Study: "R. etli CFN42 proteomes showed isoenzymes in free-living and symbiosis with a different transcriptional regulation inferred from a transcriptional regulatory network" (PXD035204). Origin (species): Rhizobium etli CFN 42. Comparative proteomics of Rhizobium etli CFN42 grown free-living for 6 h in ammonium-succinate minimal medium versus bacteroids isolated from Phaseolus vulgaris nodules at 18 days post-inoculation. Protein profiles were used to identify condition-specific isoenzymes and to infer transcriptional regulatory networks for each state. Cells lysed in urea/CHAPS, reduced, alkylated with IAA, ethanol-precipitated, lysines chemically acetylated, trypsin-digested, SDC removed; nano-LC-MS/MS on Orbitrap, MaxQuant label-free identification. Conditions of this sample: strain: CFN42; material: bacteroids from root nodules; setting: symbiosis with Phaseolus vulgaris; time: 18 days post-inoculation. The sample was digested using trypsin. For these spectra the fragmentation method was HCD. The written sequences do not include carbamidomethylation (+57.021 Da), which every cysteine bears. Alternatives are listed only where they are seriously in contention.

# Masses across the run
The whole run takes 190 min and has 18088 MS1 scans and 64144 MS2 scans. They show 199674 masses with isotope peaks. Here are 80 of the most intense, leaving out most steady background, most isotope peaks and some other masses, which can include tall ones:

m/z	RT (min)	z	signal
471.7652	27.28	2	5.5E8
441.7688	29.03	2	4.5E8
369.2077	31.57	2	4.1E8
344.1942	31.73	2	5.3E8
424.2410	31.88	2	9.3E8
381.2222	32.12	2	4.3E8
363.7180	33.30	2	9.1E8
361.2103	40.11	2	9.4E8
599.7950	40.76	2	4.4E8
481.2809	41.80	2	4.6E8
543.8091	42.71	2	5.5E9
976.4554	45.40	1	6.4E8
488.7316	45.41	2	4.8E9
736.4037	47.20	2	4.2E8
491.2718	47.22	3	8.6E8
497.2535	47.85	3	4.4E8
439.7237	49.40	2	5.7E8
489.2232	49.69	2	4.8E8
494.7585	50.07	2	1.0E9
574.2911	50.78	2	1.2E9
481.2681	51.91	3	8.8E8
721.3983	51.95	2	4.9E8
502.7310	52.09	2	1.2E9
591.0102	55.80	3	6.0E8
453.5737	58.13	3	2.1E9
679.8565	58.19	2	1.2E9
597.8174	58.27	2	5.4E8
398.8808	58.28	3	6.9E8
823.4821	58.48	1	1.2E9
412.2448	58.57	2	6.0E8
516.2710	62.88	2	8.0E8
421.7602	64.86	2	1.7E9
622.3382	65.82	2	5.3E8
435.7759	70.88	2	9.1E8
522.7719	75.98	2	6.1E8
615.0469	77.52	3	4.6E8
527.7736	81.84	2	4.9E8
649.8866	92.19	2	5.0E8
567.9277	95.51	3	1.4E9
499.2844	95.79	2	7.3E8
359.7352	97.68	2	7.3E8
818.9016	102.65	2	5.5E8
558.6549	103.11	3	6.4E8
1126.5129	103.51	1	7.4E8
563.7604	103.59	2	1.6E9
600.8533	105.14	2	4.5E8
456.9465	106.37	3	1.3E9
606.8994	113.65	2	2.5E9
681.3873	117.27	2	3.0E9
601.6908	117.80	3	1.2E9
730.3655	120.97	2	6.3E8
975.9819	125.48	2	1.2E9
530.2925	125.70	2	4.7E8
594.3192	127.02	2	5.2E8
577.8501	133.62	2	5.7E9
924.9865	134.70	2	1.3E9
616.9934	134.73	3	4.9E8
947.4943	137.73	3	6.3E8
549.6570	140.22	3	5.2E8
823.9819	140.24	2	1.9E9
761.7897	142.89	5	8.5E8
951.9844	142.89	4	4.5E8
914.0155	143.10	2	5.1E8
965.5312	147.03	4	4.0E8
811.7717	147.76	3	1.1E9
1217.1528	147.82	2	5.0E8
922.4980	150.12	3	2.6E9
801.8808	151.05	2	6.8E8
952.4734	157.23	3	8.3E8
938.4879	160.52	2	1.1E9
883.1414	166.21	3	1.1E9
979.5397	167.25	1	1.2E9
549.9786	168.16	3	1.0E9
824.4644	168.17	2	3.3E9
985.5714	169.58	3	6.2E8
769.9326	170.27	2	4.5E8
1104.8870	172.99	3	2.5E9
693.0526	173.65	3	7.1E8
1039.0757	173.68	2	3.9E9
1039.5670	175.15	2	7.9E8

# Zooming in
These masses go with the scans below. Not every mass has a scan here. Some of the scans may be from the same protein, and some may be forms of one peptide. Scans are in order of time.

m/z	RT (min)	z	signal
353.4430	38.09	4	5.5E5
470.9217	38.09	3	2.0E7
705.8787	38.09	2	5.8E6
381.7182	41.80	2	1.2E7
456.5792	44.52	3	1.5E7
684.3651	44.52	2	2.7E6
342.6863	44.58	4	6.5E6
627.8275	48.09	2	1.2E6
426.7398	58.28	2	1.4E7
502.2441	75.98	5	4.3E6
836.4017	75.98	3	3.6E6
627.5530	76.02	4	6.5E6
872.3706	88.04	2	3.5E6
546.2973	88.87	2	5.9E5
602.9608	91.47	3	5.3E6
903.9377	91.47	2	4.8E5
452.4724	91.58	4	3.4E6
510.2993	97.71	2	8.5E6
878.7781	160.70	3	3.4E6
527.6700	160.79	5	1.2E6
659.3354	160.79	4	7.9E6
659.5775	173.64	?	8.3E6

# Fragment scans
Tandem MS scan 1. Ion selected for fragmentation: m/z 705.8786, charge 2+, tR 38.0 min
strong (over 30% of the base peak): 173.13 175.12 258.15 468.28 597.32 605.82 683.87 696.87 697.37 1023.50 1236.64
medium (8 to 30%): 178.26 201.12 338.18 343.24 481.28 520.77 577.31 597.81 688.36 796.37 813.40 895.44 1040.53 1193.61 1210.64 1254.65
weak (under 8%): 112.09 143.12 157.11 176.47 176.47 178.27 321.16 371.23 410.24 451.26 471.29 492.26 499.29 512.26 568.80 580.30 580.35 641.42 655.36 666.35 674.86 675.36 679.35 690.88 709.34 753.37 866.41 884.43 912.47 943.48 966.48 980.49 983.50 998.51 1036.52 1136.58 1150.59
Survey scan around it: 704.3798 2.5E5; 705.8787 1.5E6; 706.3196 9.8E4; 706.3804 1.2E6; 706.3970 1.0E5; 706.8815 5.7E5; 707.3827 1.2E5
Best candidate: TVGIGAVSEEHRR (0.99)
Protein: Probable aminopeptidase P protein (RHE_CH02827, Q2K6E1)
Peaks accounted for: {"697.37": "precursor-NH3^2", "696.87": "precursor-H2O^2", "175.12": "y1", "1023.50": "y9-NH3", "605.82": "y11^2", "258.15": "b3", "173.13": "a2", "1236.64": "b12", "468.28": "y3", "796.37": "y6-NH3", "1040.53": "y9", "1193.61": "y11-NH3", "201.12": "b2", "1210.64": "y11", "813.40": "y6", "895.44": "y7-NH3", "520.77": "y9^2", "343.24": "a4", "577.31": "y10^2", "481.28": "b6-H2O", "655.36": "y12^2", "371.23": "b4", "966.48": "y8-NH3", "492.26": "y8^2", "512.26": "y9-NH3^2", "912.47": "y7", "983.50": "y8", "568.80": "y10-NH3^2", "580.30": "y4-NH3", "709.34": "y5-NH3", "112.09": "immonium R-NH3", "451.26": "y3-NH3", "580.35": "b7-H2O", "157.11": "y1-H2O", "471.29": "a6", "410.24": "b5-H2O", "1136.58": "y10-NH3", "943.48": "b10", "499.29": "b6"}

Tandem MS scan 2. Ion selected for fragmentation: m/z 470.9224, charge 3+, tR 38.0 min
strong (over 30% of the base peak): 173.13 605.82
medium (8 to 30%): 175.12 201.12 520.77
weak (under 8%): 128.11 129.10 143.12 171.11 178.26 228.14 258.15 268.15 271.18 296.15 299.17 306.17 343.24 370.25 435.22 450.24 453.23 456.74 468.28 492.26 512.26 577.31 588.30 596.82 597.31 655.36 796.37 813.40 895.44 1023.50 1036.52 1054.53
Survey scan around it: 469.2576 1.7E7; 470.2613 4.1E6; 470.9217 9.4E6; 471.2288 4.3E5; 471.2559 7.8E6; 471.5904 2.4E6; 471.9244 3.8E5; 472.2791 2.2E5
Same neutral mass as scan 1, at another charge and at about the same time. Recurring here: scan 1's y1, y3, y6, y8^2, y9^2, y10^2, y11^2 and y12^2.
Best candidate: TVGIGAVSEEHRR (0.99)
Protein: Probable aminopeptidase P protein (RHE_CH02827, Q2K6E1)
Peaks accounted for: {"605.82": "y11^2", "173.13": "a2", "520.77": "y9^2", "175.12": "y1", "201.12": "b2", "258.15": "b3", "577.31": "y10^2", "655.36": "y12^2", "596.82": "y11-H2O^2", "512.26": "y9-NH3^2", "796.37": "y6-NH3", "143.12": "int. GI-CO", "468.28": "y3", "299.17": "int. GIGA", "1023.50": "y9-NH3", "228.14": "int. GIG", "895.44": "y7-NH3", "492.26": "y8^2", "813.40": "y6", "456.74": "y7^2", "171.11": "int. GI"}

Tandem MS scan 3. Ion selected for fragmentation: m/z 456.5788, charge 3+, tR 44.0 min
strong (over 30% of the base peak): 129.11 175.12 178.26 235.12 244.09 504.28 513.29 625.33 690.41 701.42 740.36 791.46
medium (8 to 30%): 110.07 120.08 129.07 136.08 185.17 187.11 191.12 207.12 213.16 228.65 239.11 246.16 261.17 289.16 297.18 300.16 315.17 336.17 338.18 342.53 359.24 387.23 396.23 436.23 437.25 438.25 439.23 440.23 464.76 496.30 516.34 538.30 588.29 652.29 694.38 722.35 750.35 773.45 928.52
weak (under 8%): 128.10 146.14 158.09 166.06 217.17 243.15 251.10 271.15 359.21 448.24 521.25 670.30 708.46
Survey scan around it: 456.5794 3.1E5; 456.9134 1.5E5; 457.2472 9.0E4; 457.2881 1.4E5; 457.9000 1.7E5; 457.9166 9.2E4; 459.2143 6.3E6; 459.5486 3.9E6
Best candidate: GADVPHTPHPLAR (0.99)
Protein: Probable aminopeptidase P protein (RHE_CH02827, Q2K6E1)
Peaks accounted for: {"690.41": "y6", "244.09": "b3", "175.12": "y1", "791.46": "y7", "513.29": "y9^2", "504.28": "y9-H2O^2", "110.07": "immonium H", "129.07": "b2", "228.65": "y4^2", "773.45": "y7-H2O", "396.23": "y7^2", "336.17": "int. PHT", "464.76": "y8^2", "928.52": "y8", "387.23": "y7-H2O^2", "246.16": "y2", "359.24": "y3", "297.18": "y5^2", "158.09": "y1-NH3"}

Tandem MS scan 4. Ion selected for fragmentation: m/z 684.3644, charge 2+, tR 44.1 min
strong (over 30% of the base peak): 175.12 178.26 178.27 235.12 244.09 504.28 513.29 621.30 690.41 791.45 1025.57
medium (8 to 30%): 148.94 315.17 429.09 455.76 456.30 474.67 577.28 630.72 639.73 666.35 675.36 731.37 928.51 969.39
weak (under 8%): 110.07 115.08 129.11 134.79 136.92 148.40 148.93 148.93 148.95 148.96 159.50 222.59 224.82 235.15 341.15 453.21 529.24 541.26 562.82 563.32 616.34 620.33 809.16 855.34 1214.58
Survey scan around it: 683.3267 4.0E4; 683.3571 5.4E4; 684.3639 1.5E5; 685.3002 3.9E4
Same neutral mass as scan 3, in a different charge state and at about the same time. Shared peaks include scan 3's b3, y1, y6, y7, y8 and y9^2.
Best candidate: GADVPHTPHPLAR (0.99)
Protein: Probable aminopeptidase P protein (RHE_CH02827, Q2K6E1)
Peaks accounted for: {"1025.57": "y9", "513.29": "y9^2", "690.41": "y6", "244.09": "b3", "504.28": "y9-H2O^2", "175.12": "y1", "235.12": "int. PH", "791.45": "y7", "675.36": "precursor-H2O^2", "928.51": "y8", "456.30": "y4", "455.76": "y8-H2O^2", "577.28": "b6", "620.33": "y11^2", "563.32": "y10^2+i", "562.82": "y10^2", "110.07": "immonium H"}

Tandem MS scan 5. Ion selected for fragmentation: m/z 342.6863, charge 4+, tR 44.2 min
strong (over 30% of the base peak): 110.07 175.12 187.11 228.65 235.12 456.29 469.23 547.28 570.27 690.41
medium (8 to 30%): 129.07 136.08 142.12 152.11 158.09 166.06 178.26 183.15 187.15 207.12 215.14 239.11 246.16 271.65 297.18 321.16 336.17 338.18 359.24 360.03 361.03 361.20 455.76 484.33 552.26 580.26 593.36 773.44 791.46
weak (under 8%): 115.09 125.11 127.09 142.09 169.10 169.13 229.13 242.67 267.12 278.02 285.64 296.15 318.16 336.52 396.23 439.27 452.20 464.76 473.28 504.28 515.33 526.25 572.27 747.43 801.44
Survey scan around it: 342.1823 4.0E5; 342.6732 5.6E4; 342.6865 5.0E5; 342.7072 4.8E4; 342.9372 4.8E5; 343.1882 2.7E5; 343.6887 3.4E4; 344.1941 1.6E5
Same neutral mass as scan 3, in a different charge state and at about the same time. Recurring here: that scan's y2, y3, y4^2, y5^2, y6, y7, y7^2 and y8^2.
Best candidate: GADVPHTPHPLAR (0.99)
Protein: Probable aminopeptidase P protein (RHE_CH02827, Q2K6E1)
Peaks accounted for: {"110.07": "immonium H", "175.12": "y1", "456.29": "y4", "690.41": "y6", "228.65": "y4^2", "455.76": "y8-H2O^2", "359.24": "y3", "791.46": "y7", "338.18": "precursor-H2O^4", "246.16": "y2", "158.09": "y1-NH3", "336.17": "int. PHT", "297.18": "y5^2", "129.07": "b2", "773.44": "y7-H2O", "593.36": "y5", "504.28": "y9-H2O^2", "318.16": "int. PHT-H2O", "229.13": "y2-NH3", "464.76": "y8^2", "439.27": "y4-NH3", "396.23": "y7^2"}

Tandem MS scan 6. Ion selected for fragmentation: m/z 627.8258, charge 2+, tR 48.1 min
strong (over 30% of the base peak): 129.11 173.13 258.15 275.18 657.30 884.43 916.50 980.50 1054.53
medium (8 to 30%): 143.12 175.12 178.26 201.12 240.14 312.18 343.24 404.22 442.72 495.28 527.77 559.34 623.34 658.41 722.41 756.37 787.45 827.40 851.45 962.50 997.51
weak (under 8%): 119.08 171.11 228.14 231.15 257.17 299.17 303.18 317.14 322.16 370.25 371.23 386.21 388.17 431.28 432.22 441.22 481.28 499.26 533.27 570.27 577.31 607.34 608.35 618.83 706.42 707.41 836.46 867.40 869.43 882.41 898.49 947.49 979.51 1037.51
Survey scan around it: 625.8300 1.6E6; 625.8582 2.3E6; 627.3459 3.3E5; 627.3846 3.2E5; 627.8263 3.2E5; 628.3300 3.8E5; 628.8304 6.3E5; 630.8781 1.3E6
Against scan 1, this peptide measures about 156.11 Da lighter. Shared peaks include scan 1's b2, b3, b4 and y1. Shifted by that mass: scan 1's y3 to 312.18 (y2 here), y6 to 657.30 (y5 here), y7 to 756.37 (y6 here), y8 to 827.40 (y7 here), y9 to 884.43 (y8 here).
Best candidate: TVGIGAVSEEHR (0.99)
Protein: Probable aminopeptidase P protein (RHE_CH02827, Q2K6E1)
Peaks accounted for: {"884.43": "y8", "1054.53": "y10", "173.13": "a2", "258.15": "b3", "657.30": "y5", "201.12": "b2", "756.37": "y6", "175.12": "y1", "827.40": "y7", "527.77": "y10^2", "343.24": "a4", "143.12": "int. GI-CO", "312.18": "y2", "442.72": "y8^2", "997.51": "y9", "228.14": "int. GIG", "299.17": "int. GIGA", "618.83": "precursor-H2O^2", "499.26": "y9^2", "441.22": "y3", "481.28": "b6-H2O", "570.27": "y4", "371.23": "b4", "171.11": "int. GI", "867.40": "y8-NH3", "1037.51": "y10-NH3"}

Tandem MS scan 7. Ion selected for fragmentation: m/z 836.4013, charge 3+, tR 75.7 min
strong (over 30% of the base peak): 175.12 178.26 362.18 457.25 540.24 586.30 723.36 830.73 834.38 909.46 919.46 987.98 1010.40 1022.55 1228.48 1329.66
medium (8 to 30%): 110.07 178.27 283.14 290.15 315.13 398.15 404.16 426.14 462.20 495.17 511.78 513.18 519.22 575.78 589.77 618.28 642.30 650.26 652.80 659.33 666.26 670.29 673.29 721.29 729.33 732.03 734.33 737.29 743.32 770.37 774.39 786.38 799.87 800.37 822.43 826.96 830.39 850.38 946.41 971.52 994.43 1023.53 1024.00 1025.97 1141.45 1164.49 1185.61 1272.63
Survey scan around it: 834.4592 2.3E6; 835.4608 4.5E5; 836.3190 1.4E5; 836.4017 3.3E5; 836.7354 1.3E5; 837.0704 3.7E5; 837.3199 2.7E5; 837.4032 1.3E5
Best candidate: AGADFAHGTGHGVGSYLSVHEGPQR (0.99)
Protein: Probable aminopeptidase P protein (RHE_CH02827, Q2K6E1)
Peaks accounted for: {"909.46": "y8", "457.25": "y4", "723.36": "y6", "1329.66": "y12", "919.46": "y18^2", "987.98": "y19^2", "1022.55": "y9", "540.24": "b12^2", "175.12": "y1", "830.73": "precursor-NH3^3", "834.38": "b18-H2O^2", "586.30": "y5", "362.18": "y6^2", "822.43": "y7", "652.80": "b15-H2O^2", "670.29": "b7", "800.37": "b17^2+i", "830.39": "precursor-H2O^3", "734.33": "b16-H2O^2", "618.28": "b14^2", "1185.61": "y10", "799.87": "b17^2", "1025.97": "b21^2", "110.07": "immonium H", "642.30": "a7", "315.13": "b4", "283.14": "int. GPQ", "462.20": "b5", "1272.63": "y11", "589.77": "b13^2", "511.78": "y9^2"}

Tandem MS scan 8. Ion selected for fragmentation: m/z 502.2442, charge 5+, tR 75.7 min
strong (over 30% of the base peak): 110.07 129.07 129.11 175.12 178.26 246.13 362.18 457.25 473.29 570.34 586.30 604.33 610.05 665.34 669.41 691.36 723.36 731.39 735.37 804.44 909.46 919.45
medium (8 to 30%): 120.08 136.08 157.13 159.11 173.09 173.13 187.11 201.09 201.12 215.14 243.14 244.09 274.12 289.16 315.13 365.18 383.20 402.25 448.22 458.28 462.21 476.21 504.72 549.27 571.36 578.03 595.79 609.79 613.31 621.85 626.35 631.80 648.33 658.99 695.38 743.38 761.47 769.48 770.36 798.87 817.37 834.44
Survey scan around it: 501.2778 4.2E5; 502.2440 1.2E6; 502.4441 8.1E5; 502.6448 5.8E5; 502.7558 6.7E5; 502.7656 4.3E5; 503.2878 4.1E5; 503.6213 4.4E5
Same neutral mass as scan 7, in a different charge state and at about the same time. Recurring here: that scan's b4, y1, y4, y5, y6, y6^2, y8 and y18^2.
Best candidate: AGADFAHGTGHGVGSYLSVHEGPQR (0.90)
Protein: Probable aminopeptidase P protein (RHE_CH02827, Q2K6E1)
Peaks accounted for: {"723.36": "y6", "586.30": "y5", "457.25": "y4", "110.07": "immonium H", "362.18": "y6^2", "919.45": "y18^2", "909.46": "y8", "665.34": "y12^2", "129.07": "b2", "175.12": "y1", "658.99": "y19^3", "136.08": "immonium Y", "120.08": "immonium F", "613.31": "y18^3", "244.09": "int. GAD", "315.13": "b4", "743.38": "y14^2"}

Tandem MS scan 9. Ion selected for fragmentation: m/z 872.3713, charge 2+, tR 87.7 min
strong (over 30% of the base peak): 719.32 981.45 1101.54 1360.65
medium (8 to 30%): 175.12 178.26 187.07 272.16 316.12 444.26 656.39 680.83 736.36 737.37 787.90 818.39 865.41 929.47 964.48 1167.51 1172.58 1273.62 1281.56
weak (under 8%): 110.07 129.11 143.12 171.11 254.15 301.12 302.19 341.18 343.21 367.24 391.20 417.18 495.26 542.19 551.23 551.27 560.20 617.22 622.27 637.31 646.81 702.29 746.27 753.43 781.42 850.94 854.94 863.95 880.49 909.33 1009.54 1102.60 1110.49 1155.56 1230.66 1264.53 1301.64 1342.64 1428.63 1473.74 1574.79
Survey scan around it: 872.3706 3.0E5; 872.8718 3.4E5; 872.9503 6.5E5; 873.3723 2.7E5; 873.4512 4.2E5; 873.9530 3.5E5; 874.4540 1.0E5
Best candidate: ADEFNGEYVPACSER (0.99)
Protein: Probable aminopeptidase P protein (RHE_CH02827, Q2K6E1)
Peaks accounted for: {"719.32": "y6", "981.45": "y8", "1167.51": "y10", "818.39": "y7", "1281.56": "y11", "316.12": "b3", "175.12": "y1", "187.07": "b2", "1110.49": "y9", "617.22": "b6-NH3", "746.27": "b7-NH3", "1264.53": "y11-NH3", "702.29": "y6-NH3", "1428.63": "y12", "301.12": "int. NGE", "391.20": "y3", "551.23": "y4", "909.33": "b8-NH3", "622.27": "y5", "560.20": "b5-NH3"}

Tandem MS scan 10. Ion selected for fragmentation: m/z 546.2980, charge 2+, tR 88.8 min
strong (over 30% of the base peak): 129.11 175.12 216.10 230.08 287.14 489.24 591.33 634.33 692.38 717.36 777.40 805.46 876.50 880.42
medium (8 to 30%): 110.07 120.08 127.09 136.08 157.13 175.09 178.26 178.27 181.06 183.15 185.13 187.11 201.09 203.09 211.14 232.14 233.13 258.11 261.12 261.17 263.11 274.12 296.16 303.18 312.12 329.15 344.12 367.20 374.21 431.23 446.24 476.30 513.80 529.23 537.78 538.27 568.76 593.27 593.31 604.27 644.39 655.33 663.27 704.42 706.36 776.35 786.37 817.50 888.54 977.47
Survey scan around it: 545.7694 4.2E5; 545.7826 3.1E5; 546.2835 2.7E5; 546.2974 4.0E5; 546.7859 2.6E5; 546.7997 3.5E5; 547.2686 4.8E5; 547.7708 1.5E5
Best candidate: SQAIVFVDGR (0.99)
Protein: Probable aminopeptidase P protein (RHE_CH02827, Q2K6E1)
Peaks accounted for: {"876.50": "y8", "692.38": "y6", "287.14": "b3", "216.10": "b2", "175.12": "y1", "805.46": "y7", "232.14": "y2", "593.31": "y5", "120.08": "immonium F", "446.24": "y4", "537.78": "precursor-NH3^2"}

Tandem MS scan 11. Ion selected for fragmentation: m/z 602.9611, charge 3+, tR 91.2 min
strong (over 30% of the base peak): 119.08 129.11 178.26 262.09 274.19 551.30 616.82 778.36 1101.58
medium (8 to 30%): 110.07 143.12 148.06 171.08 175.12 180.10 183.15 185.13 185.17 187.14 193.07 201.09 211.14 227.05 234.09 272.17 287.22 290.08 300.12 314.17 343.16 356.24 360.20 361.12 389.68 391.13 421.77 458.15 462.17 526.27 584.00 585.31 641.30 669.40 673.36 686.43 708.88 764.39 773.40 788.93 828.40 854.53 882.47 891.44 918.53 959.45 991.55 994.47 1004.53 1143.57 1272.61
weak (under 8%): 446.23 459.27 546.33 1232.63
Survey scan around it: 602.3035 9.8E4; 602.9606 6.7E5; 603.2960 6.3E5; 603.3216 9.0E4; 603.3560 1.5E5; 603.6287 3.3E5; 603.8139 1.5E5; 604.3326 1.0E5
Best candidate: TCEALMPLIHDHDVR (0.99)
Protein: Probable aminopeptidase P protein (RHE_CH02827, Q2K6E1)
Peaks accounted for: {"274.19": "y2", "1101.58": "y9", "551.30": "y9^2", "262.09": "b2", "778.36": "y6", "616.82": "y10^2", "175.12": "y1", "314.17": "int. EAL", "773.40": "y13^2", "891.44": "y7", "708.88": "y12^2", "391.13": "b3", "526.27": "y4", "234.09": "a2", "641.30": "y5", "201.09": "int. EA", "462.17": "b4", "211.14": "int. PL", "673.36": "y11^2", "361.12": "int. CEA", "110.07": "immonium H", "185.13": "int. AL", "1004.53": "y8", "183.15": "int. PL-CO", "764.39": "y13-H2O^2", "290.08": "int. CE", "389.68": "y6^2", "446.23": "y7^2", "1232.63": "y10"}

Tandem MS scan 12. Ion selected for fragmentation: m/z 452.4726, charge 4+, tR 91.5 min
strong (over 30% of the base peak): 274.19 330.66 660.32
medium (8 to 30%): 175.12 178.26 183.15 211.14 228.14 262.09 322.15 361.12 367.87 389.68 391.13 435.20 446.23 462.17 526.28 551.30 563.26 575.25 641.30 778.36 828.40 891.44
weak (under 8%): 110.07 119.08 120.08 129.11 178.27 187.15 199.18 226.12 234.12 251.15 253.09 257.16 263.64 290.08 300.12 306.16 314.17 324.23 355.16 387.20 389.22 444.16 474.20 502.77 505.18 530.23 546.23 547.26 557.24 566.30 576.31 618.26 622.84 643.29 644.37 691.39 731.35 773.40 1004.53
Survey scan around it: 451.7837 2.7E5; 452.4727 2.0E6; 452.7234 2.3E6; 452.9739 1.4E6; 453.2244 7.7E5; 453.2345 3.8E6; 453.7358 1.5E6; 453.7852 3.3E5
Same neutral mass as scan 11, at another charge and at about the same time. Recurring here: scan 11's y5, y6, y6^2, y7, y7^2, y8, y9^2 and y13^2.
Best candidate: TCEALMPLIHDHDVR (0.99)
Protein: Probable aminopeptidase P protein (RHE_CH02827, Q2K6E1)
Peaks accounted for: {"274.19": "y2", "551.30": "y9^2", "778.36": "y6", "462.17": "b4", "389.68": "y6^2", "526.28": "y4", "446.23": "y7^2", "641.30": "y5", "262.09": "b2", "175.12": "y1", "391.13": "b3", "575.25": "b5", "891.44": "y7", "367.87": "y9^3", "361.12": "int. CEA", "502.77": "y8^2", "505.18": "int. HDHD", "557.24": "b5-H2O", "110.07": "immonium H", "547.26": "a5", "576.31": "int. PLIHD", "444.16": "b4-H2O", "387.20": "y13^4", "1004.53": "y8", "324.23": "int. PLI", "389.22": "y3", "773.40": "y13^2", "257.16": "y2-NH3", "314.17": "int. EAL", "474.20": "int. CEAL", "263.64": "y4^2"}

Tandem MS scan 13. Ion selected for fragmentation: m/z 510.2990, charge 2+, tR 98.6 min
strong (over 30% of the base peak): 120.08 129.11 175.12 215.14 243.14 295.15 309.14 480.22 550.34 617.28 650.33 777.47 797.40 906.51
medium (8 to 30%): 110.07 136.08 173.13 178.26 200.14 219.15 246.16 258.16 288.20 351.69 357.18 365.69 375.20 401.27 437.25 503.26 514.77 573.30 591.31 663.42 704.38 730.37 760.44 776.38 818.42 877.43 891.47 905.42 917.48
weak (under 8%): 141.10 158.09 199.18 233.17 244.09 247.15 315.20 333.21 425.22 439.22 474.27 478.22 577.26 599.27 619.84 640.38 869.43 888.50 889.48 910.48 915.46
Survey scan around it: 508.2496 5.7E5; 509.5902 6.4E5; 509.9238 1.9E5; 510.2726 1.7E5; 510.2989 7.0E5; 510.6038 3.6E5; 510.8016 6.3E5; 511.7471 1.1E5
Best candidate: IENLIYVR (0.99)
Protein: Probable aminopeptidase P protein (RHE_CH02827, Q2K6E1)
Peaks accounted for: {"777.47": "y6", "906.51": "y7", "215.14": "a2", "550.34": "y4", "243.14": "b2", "175.12": "y1", "437.25": "y3", "357.18": "b3", "136.08": "immonium Y", "663.42": "y5", "760.44": "y6-NH3", "889.48": "y7-NH3", "888.50": "y7-H2O", "158.09": "y1-NH3"}

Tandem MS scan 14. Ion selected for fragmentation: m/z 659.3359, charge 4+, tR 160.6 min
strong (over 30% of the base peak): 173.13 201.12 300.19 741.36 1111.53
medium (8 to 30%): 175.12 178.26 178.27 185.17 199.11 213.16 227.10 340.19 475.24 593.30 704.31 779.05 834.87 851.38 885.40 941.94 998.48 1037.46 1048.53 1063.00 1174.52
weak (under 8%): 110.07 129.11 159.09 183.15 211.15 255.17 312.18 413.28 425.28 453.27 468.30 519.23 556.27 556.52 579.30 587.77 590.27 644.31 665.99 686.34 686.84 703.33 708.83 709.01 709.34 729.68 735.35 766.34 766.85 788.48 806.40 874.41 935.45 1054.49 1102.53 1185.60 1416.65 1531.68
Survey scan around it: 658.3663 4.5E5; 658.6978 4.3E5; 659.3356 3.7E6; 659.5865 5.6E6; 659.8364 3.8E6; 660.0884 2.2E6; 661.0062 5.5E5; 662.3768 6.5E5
Best candidate: SLVIPELLTHDELHWFNDYHR (0.99)
Protein: Probable aminopeptidase P protein (RHE_CH02827, Q2K6E1)
Peaks accounted for: {"173.13": "a2", "741.36": "y17^3", "201.12": "b2", "300.19": "b3", "1111.53": "y17^2", "185.17": "int. LV-CO", "1037.46": "y7", "885.40": "y13^2", "851.38": "y6", "227.10": "int. PE", "998.48": "y15^2", "340.19": "int. IPE", "941.94": "y14^2", "834.87": "y12^2", "475.24": "y3", "779.05": "y18^3", "1063.00": "y16^2", "213.16": "int. LV", "199.11": "int. PE-CO", "175.12": "y1", "704.31": "y5", "1174.52": "y8", "110.07": "immonium H", "453.27": "int. IPEL", "587.77": "y8^2", "709.34": "y16^3+i", "665.99": "y15^3", "644.31": "y9^2", "159.09": "immonium W", "519.23": "y7^2", "766.85": "y11^2+i", "183.15": "int. IP-CO", "766.34": "y11^2", "1054.49": "y16-NH3^2", "708.83": "y10^2", "709.01": "y16^3", "590.27": "y4", "1102.53": "y17-H2O^2", "312.18": "y2", "211.15": "int. IP", "1531.68": "y11", "413.28": "b4", "1416.65": "y10"}

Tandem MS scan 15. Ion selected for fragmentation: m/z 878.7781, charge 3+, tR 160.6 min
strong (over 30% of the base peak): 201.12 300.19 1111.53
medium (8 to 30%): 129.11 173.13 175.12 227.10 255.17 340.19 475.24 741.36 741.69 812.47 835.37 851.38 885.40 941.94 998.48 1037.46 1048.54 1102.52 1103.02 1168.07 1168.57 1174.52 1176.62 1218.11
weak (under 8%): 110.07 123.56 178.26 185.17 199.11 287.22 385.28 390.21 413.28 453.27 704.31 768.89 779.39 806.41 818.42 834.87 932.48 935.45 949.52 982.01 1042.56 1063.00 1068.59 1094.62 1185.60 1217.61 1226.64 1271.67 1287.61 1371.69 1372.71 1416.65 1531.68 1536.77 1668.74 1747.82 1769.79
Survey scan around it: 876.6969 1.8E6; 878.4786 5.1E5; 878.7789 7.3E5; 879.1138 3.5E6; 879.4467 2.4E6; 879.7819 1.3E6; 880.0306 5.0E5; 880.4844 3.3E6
The same neutral mass as scan 14, at another charge and at about the same time. Shared peaks include scan 14's y10, y11, y12^2, y13^2, y14^2, y15^2, y16^2 and y17^2.
Best candidate: SLVIPELLTHDELHWFNDYHR (0.99)
Protein: Probable aminopeptidase P protein (RHE_CH02827, Q2K6E1)
Peaks accounted for: {"1111.53": "y17^2", "300.19": "b3", "201.12": "b2", "173.13": "a2", "1037.46": "y7", "1168.57": "y18^2+i", "475.24": "y3", "1103.02": "y17-NH3^2", "340.19": "int. IPE", "1174.52": "y8", "851.38": "y6", "885.40": "y13^2", "175.12": "y1", "1168.07": "y18^2", "998.48": "y15^2", "227.10": "int. PE", "941.94": "y14^2", "1102.52": "y17-H2O^2", "1218.11": "y19^2+i", "835.37": "y12^2+i", "1531.68": "y11", "834.87": "y12^2", "1416.65": "y10", "704.31": "y5", "1668.74": "y12", "1063.00": "y16^2", "1287.61": "y9", "453.27": "int. IPEL", "413.28": "b4", "1769.79": "y13", "1217.61": "y19^2", "199.11": "int. PE-CO", "110.07": "immonium H", "385.28": "a4"}

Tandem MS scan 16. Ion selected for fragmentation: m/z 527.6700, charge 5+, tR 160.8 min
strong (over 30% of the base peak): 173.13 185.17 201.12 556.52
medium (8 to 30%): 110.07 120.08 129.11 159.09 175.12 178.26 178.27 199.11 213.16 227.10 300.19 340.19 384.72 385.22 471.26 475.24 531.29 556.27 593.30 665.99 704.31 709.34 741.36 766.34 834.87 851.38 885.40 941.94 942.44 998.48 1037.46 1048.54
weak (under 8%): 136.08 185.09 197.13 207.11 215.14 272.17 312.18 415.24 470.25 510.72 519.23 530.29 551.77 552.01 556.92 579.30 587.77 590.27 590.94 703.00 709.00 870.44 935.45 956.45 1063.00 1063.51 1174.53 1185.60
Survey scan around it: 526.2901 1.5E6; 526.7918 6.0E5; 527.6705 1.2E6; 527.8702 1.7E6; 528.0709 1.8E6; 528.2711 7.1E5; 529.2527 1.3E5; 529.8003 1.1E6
The same neutral mass as scan 14, at another charge and at about the same time. The peaks in common include scan 14's y12^2, y13^2, y14^2, y15^2, y15^3, y16^2, y16^3 and y17^3.
Best candidate: SLVIPELLTHDELHWFNDYHR (0.99)
Protein: Probable aminopeptidase P protein (RHE_CH02827, Q2K6E1)
Peaks accounted for: {"173.13": "a2", "185.17": "int. LV-CO", "201.12": "b2", "851.38": "y6", "110.07": "immonium H", "741.36": "y17^3", "1037.46": "y7", "227.10": "int. PE", "159.09": "immonium W", "704.31": "y5", "885.40": "y13^2", "175.12": "y1", "340.19": "int. IPE", "199.11": "int. PE-CO", "300.19": "b3", "475.24": "y3", "942.44": "y14^2+i", "834.87": "y12^2", "665.99": "y15^3", "998.48": "y15^2", "120.08": "immonium F", "709.34": "y16^3+i", "213.16": "int. LV", "766.34": "y11^2", "941.94": "y14^2", "1063.51": "y16^2+i", "1174.53": "y8", "590.27": "y4", "519.23": "y7^2", "709.00": "y16^3", "587.77": "y8^2", "510.72": "y7-NH3^2", "312.18": "y2", "556.92": "y12^3", "215.14": "int. LT", "1063.00": "y16^2", "197.13": "int. LT-H2O", "136.08": "immonium Y"}

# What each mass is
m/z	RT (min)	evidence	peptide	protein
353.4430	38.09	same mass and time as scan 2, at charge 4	TVGIGAVSEEHRR	Probable aminopeptidase P protein (Q2K6E1)
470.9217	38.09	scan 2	TVGIGAVSEEHRR	Probable aminopeptidase P protein (Q2K6E1)
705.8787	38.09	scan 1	TVGIGAVSEEHRR	Probable aminopeptidase P protein (Q2K6E1)
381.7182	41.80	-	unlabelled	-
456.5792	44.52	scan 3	GADVPHTPHPLAR	Probable aminopeptidase P protein (Q2K6E1)
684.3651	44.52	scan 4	GADVPHTPHPLAR	Probable aminopeptidase P protein (Q2K6E1)
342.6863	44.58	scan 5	GADVPHTPHPLAR	Probable aminopeptidase P protein (Q2K6E1)
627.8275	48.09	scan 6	TVGIGAVSEEHR	Probable aminopeptidase P protein (Q2K6E1)
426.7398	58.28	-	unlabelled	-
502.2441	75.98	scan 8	AGADFAHGTGHGVGSYLSVHEGPQR	Probable aminopeptidase P protein (Q2K6E1)
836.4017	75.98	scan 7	AGADFAHGTGHGVGSYLSVHEGPQR	Probable aminopeptidase P protein (Q2K6E1)
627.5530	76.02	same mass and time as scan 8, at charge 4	AGADFAHGTGHGVGSYLSVHEGPQR	Probable aminopeptidase P protein (Q2K6E1)
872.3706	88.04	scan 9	ADEFNGEYVPACSER	Probable aminopeptidase P protein (Q2K6E1)
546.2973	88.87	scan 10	SQAIVFVDGR	Probable aminopeptidase P protein (Q2K6E1)
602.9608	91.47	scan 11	TCEALMPLIHDHDVR	Probable aminopeptidase P protein (Q2K6E1)
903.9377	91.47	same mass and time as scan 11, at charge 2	TCEALMPLIHDHDVR	Probable aminopeptidase P protein (Q2K6E1)
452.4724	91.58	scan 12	TCEALMPLIHDHDVR	Probable aminopeptidase P protein (Q2K6E1)
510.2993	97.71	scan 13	IENLIYVR	Probable aminopeptidase P protein (Q2K6E1)
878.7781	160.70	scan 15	SLVIPELLTHDELHWFNDYHR	Probable aminopeptidase P protein (Q2K6E1)
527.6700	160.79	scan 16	SLVIPELLTHDELHWFNDYHR	Probable aminopeptidase P protein (Q2K6E1)
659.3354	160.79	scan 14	SLVIPELLTHDELHWFNDYHR	Probable aminopeptidase P protein (Q2K6E1)
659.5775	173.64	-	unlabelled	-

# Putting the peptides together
- Scans 1, 2, 3, 4, 5, 6, 7, 8, 9, 10, 11, 12, 13, 14, 15 and 16: 9 peptides of Probable aminopeptidase P protein (RHE_CH02827, Q2K6E1). These scans cover residues 55-69, 88-97, 231-243, 443-455, 492-516, 547-554, 580-600 and 602-616 of its 628 residues.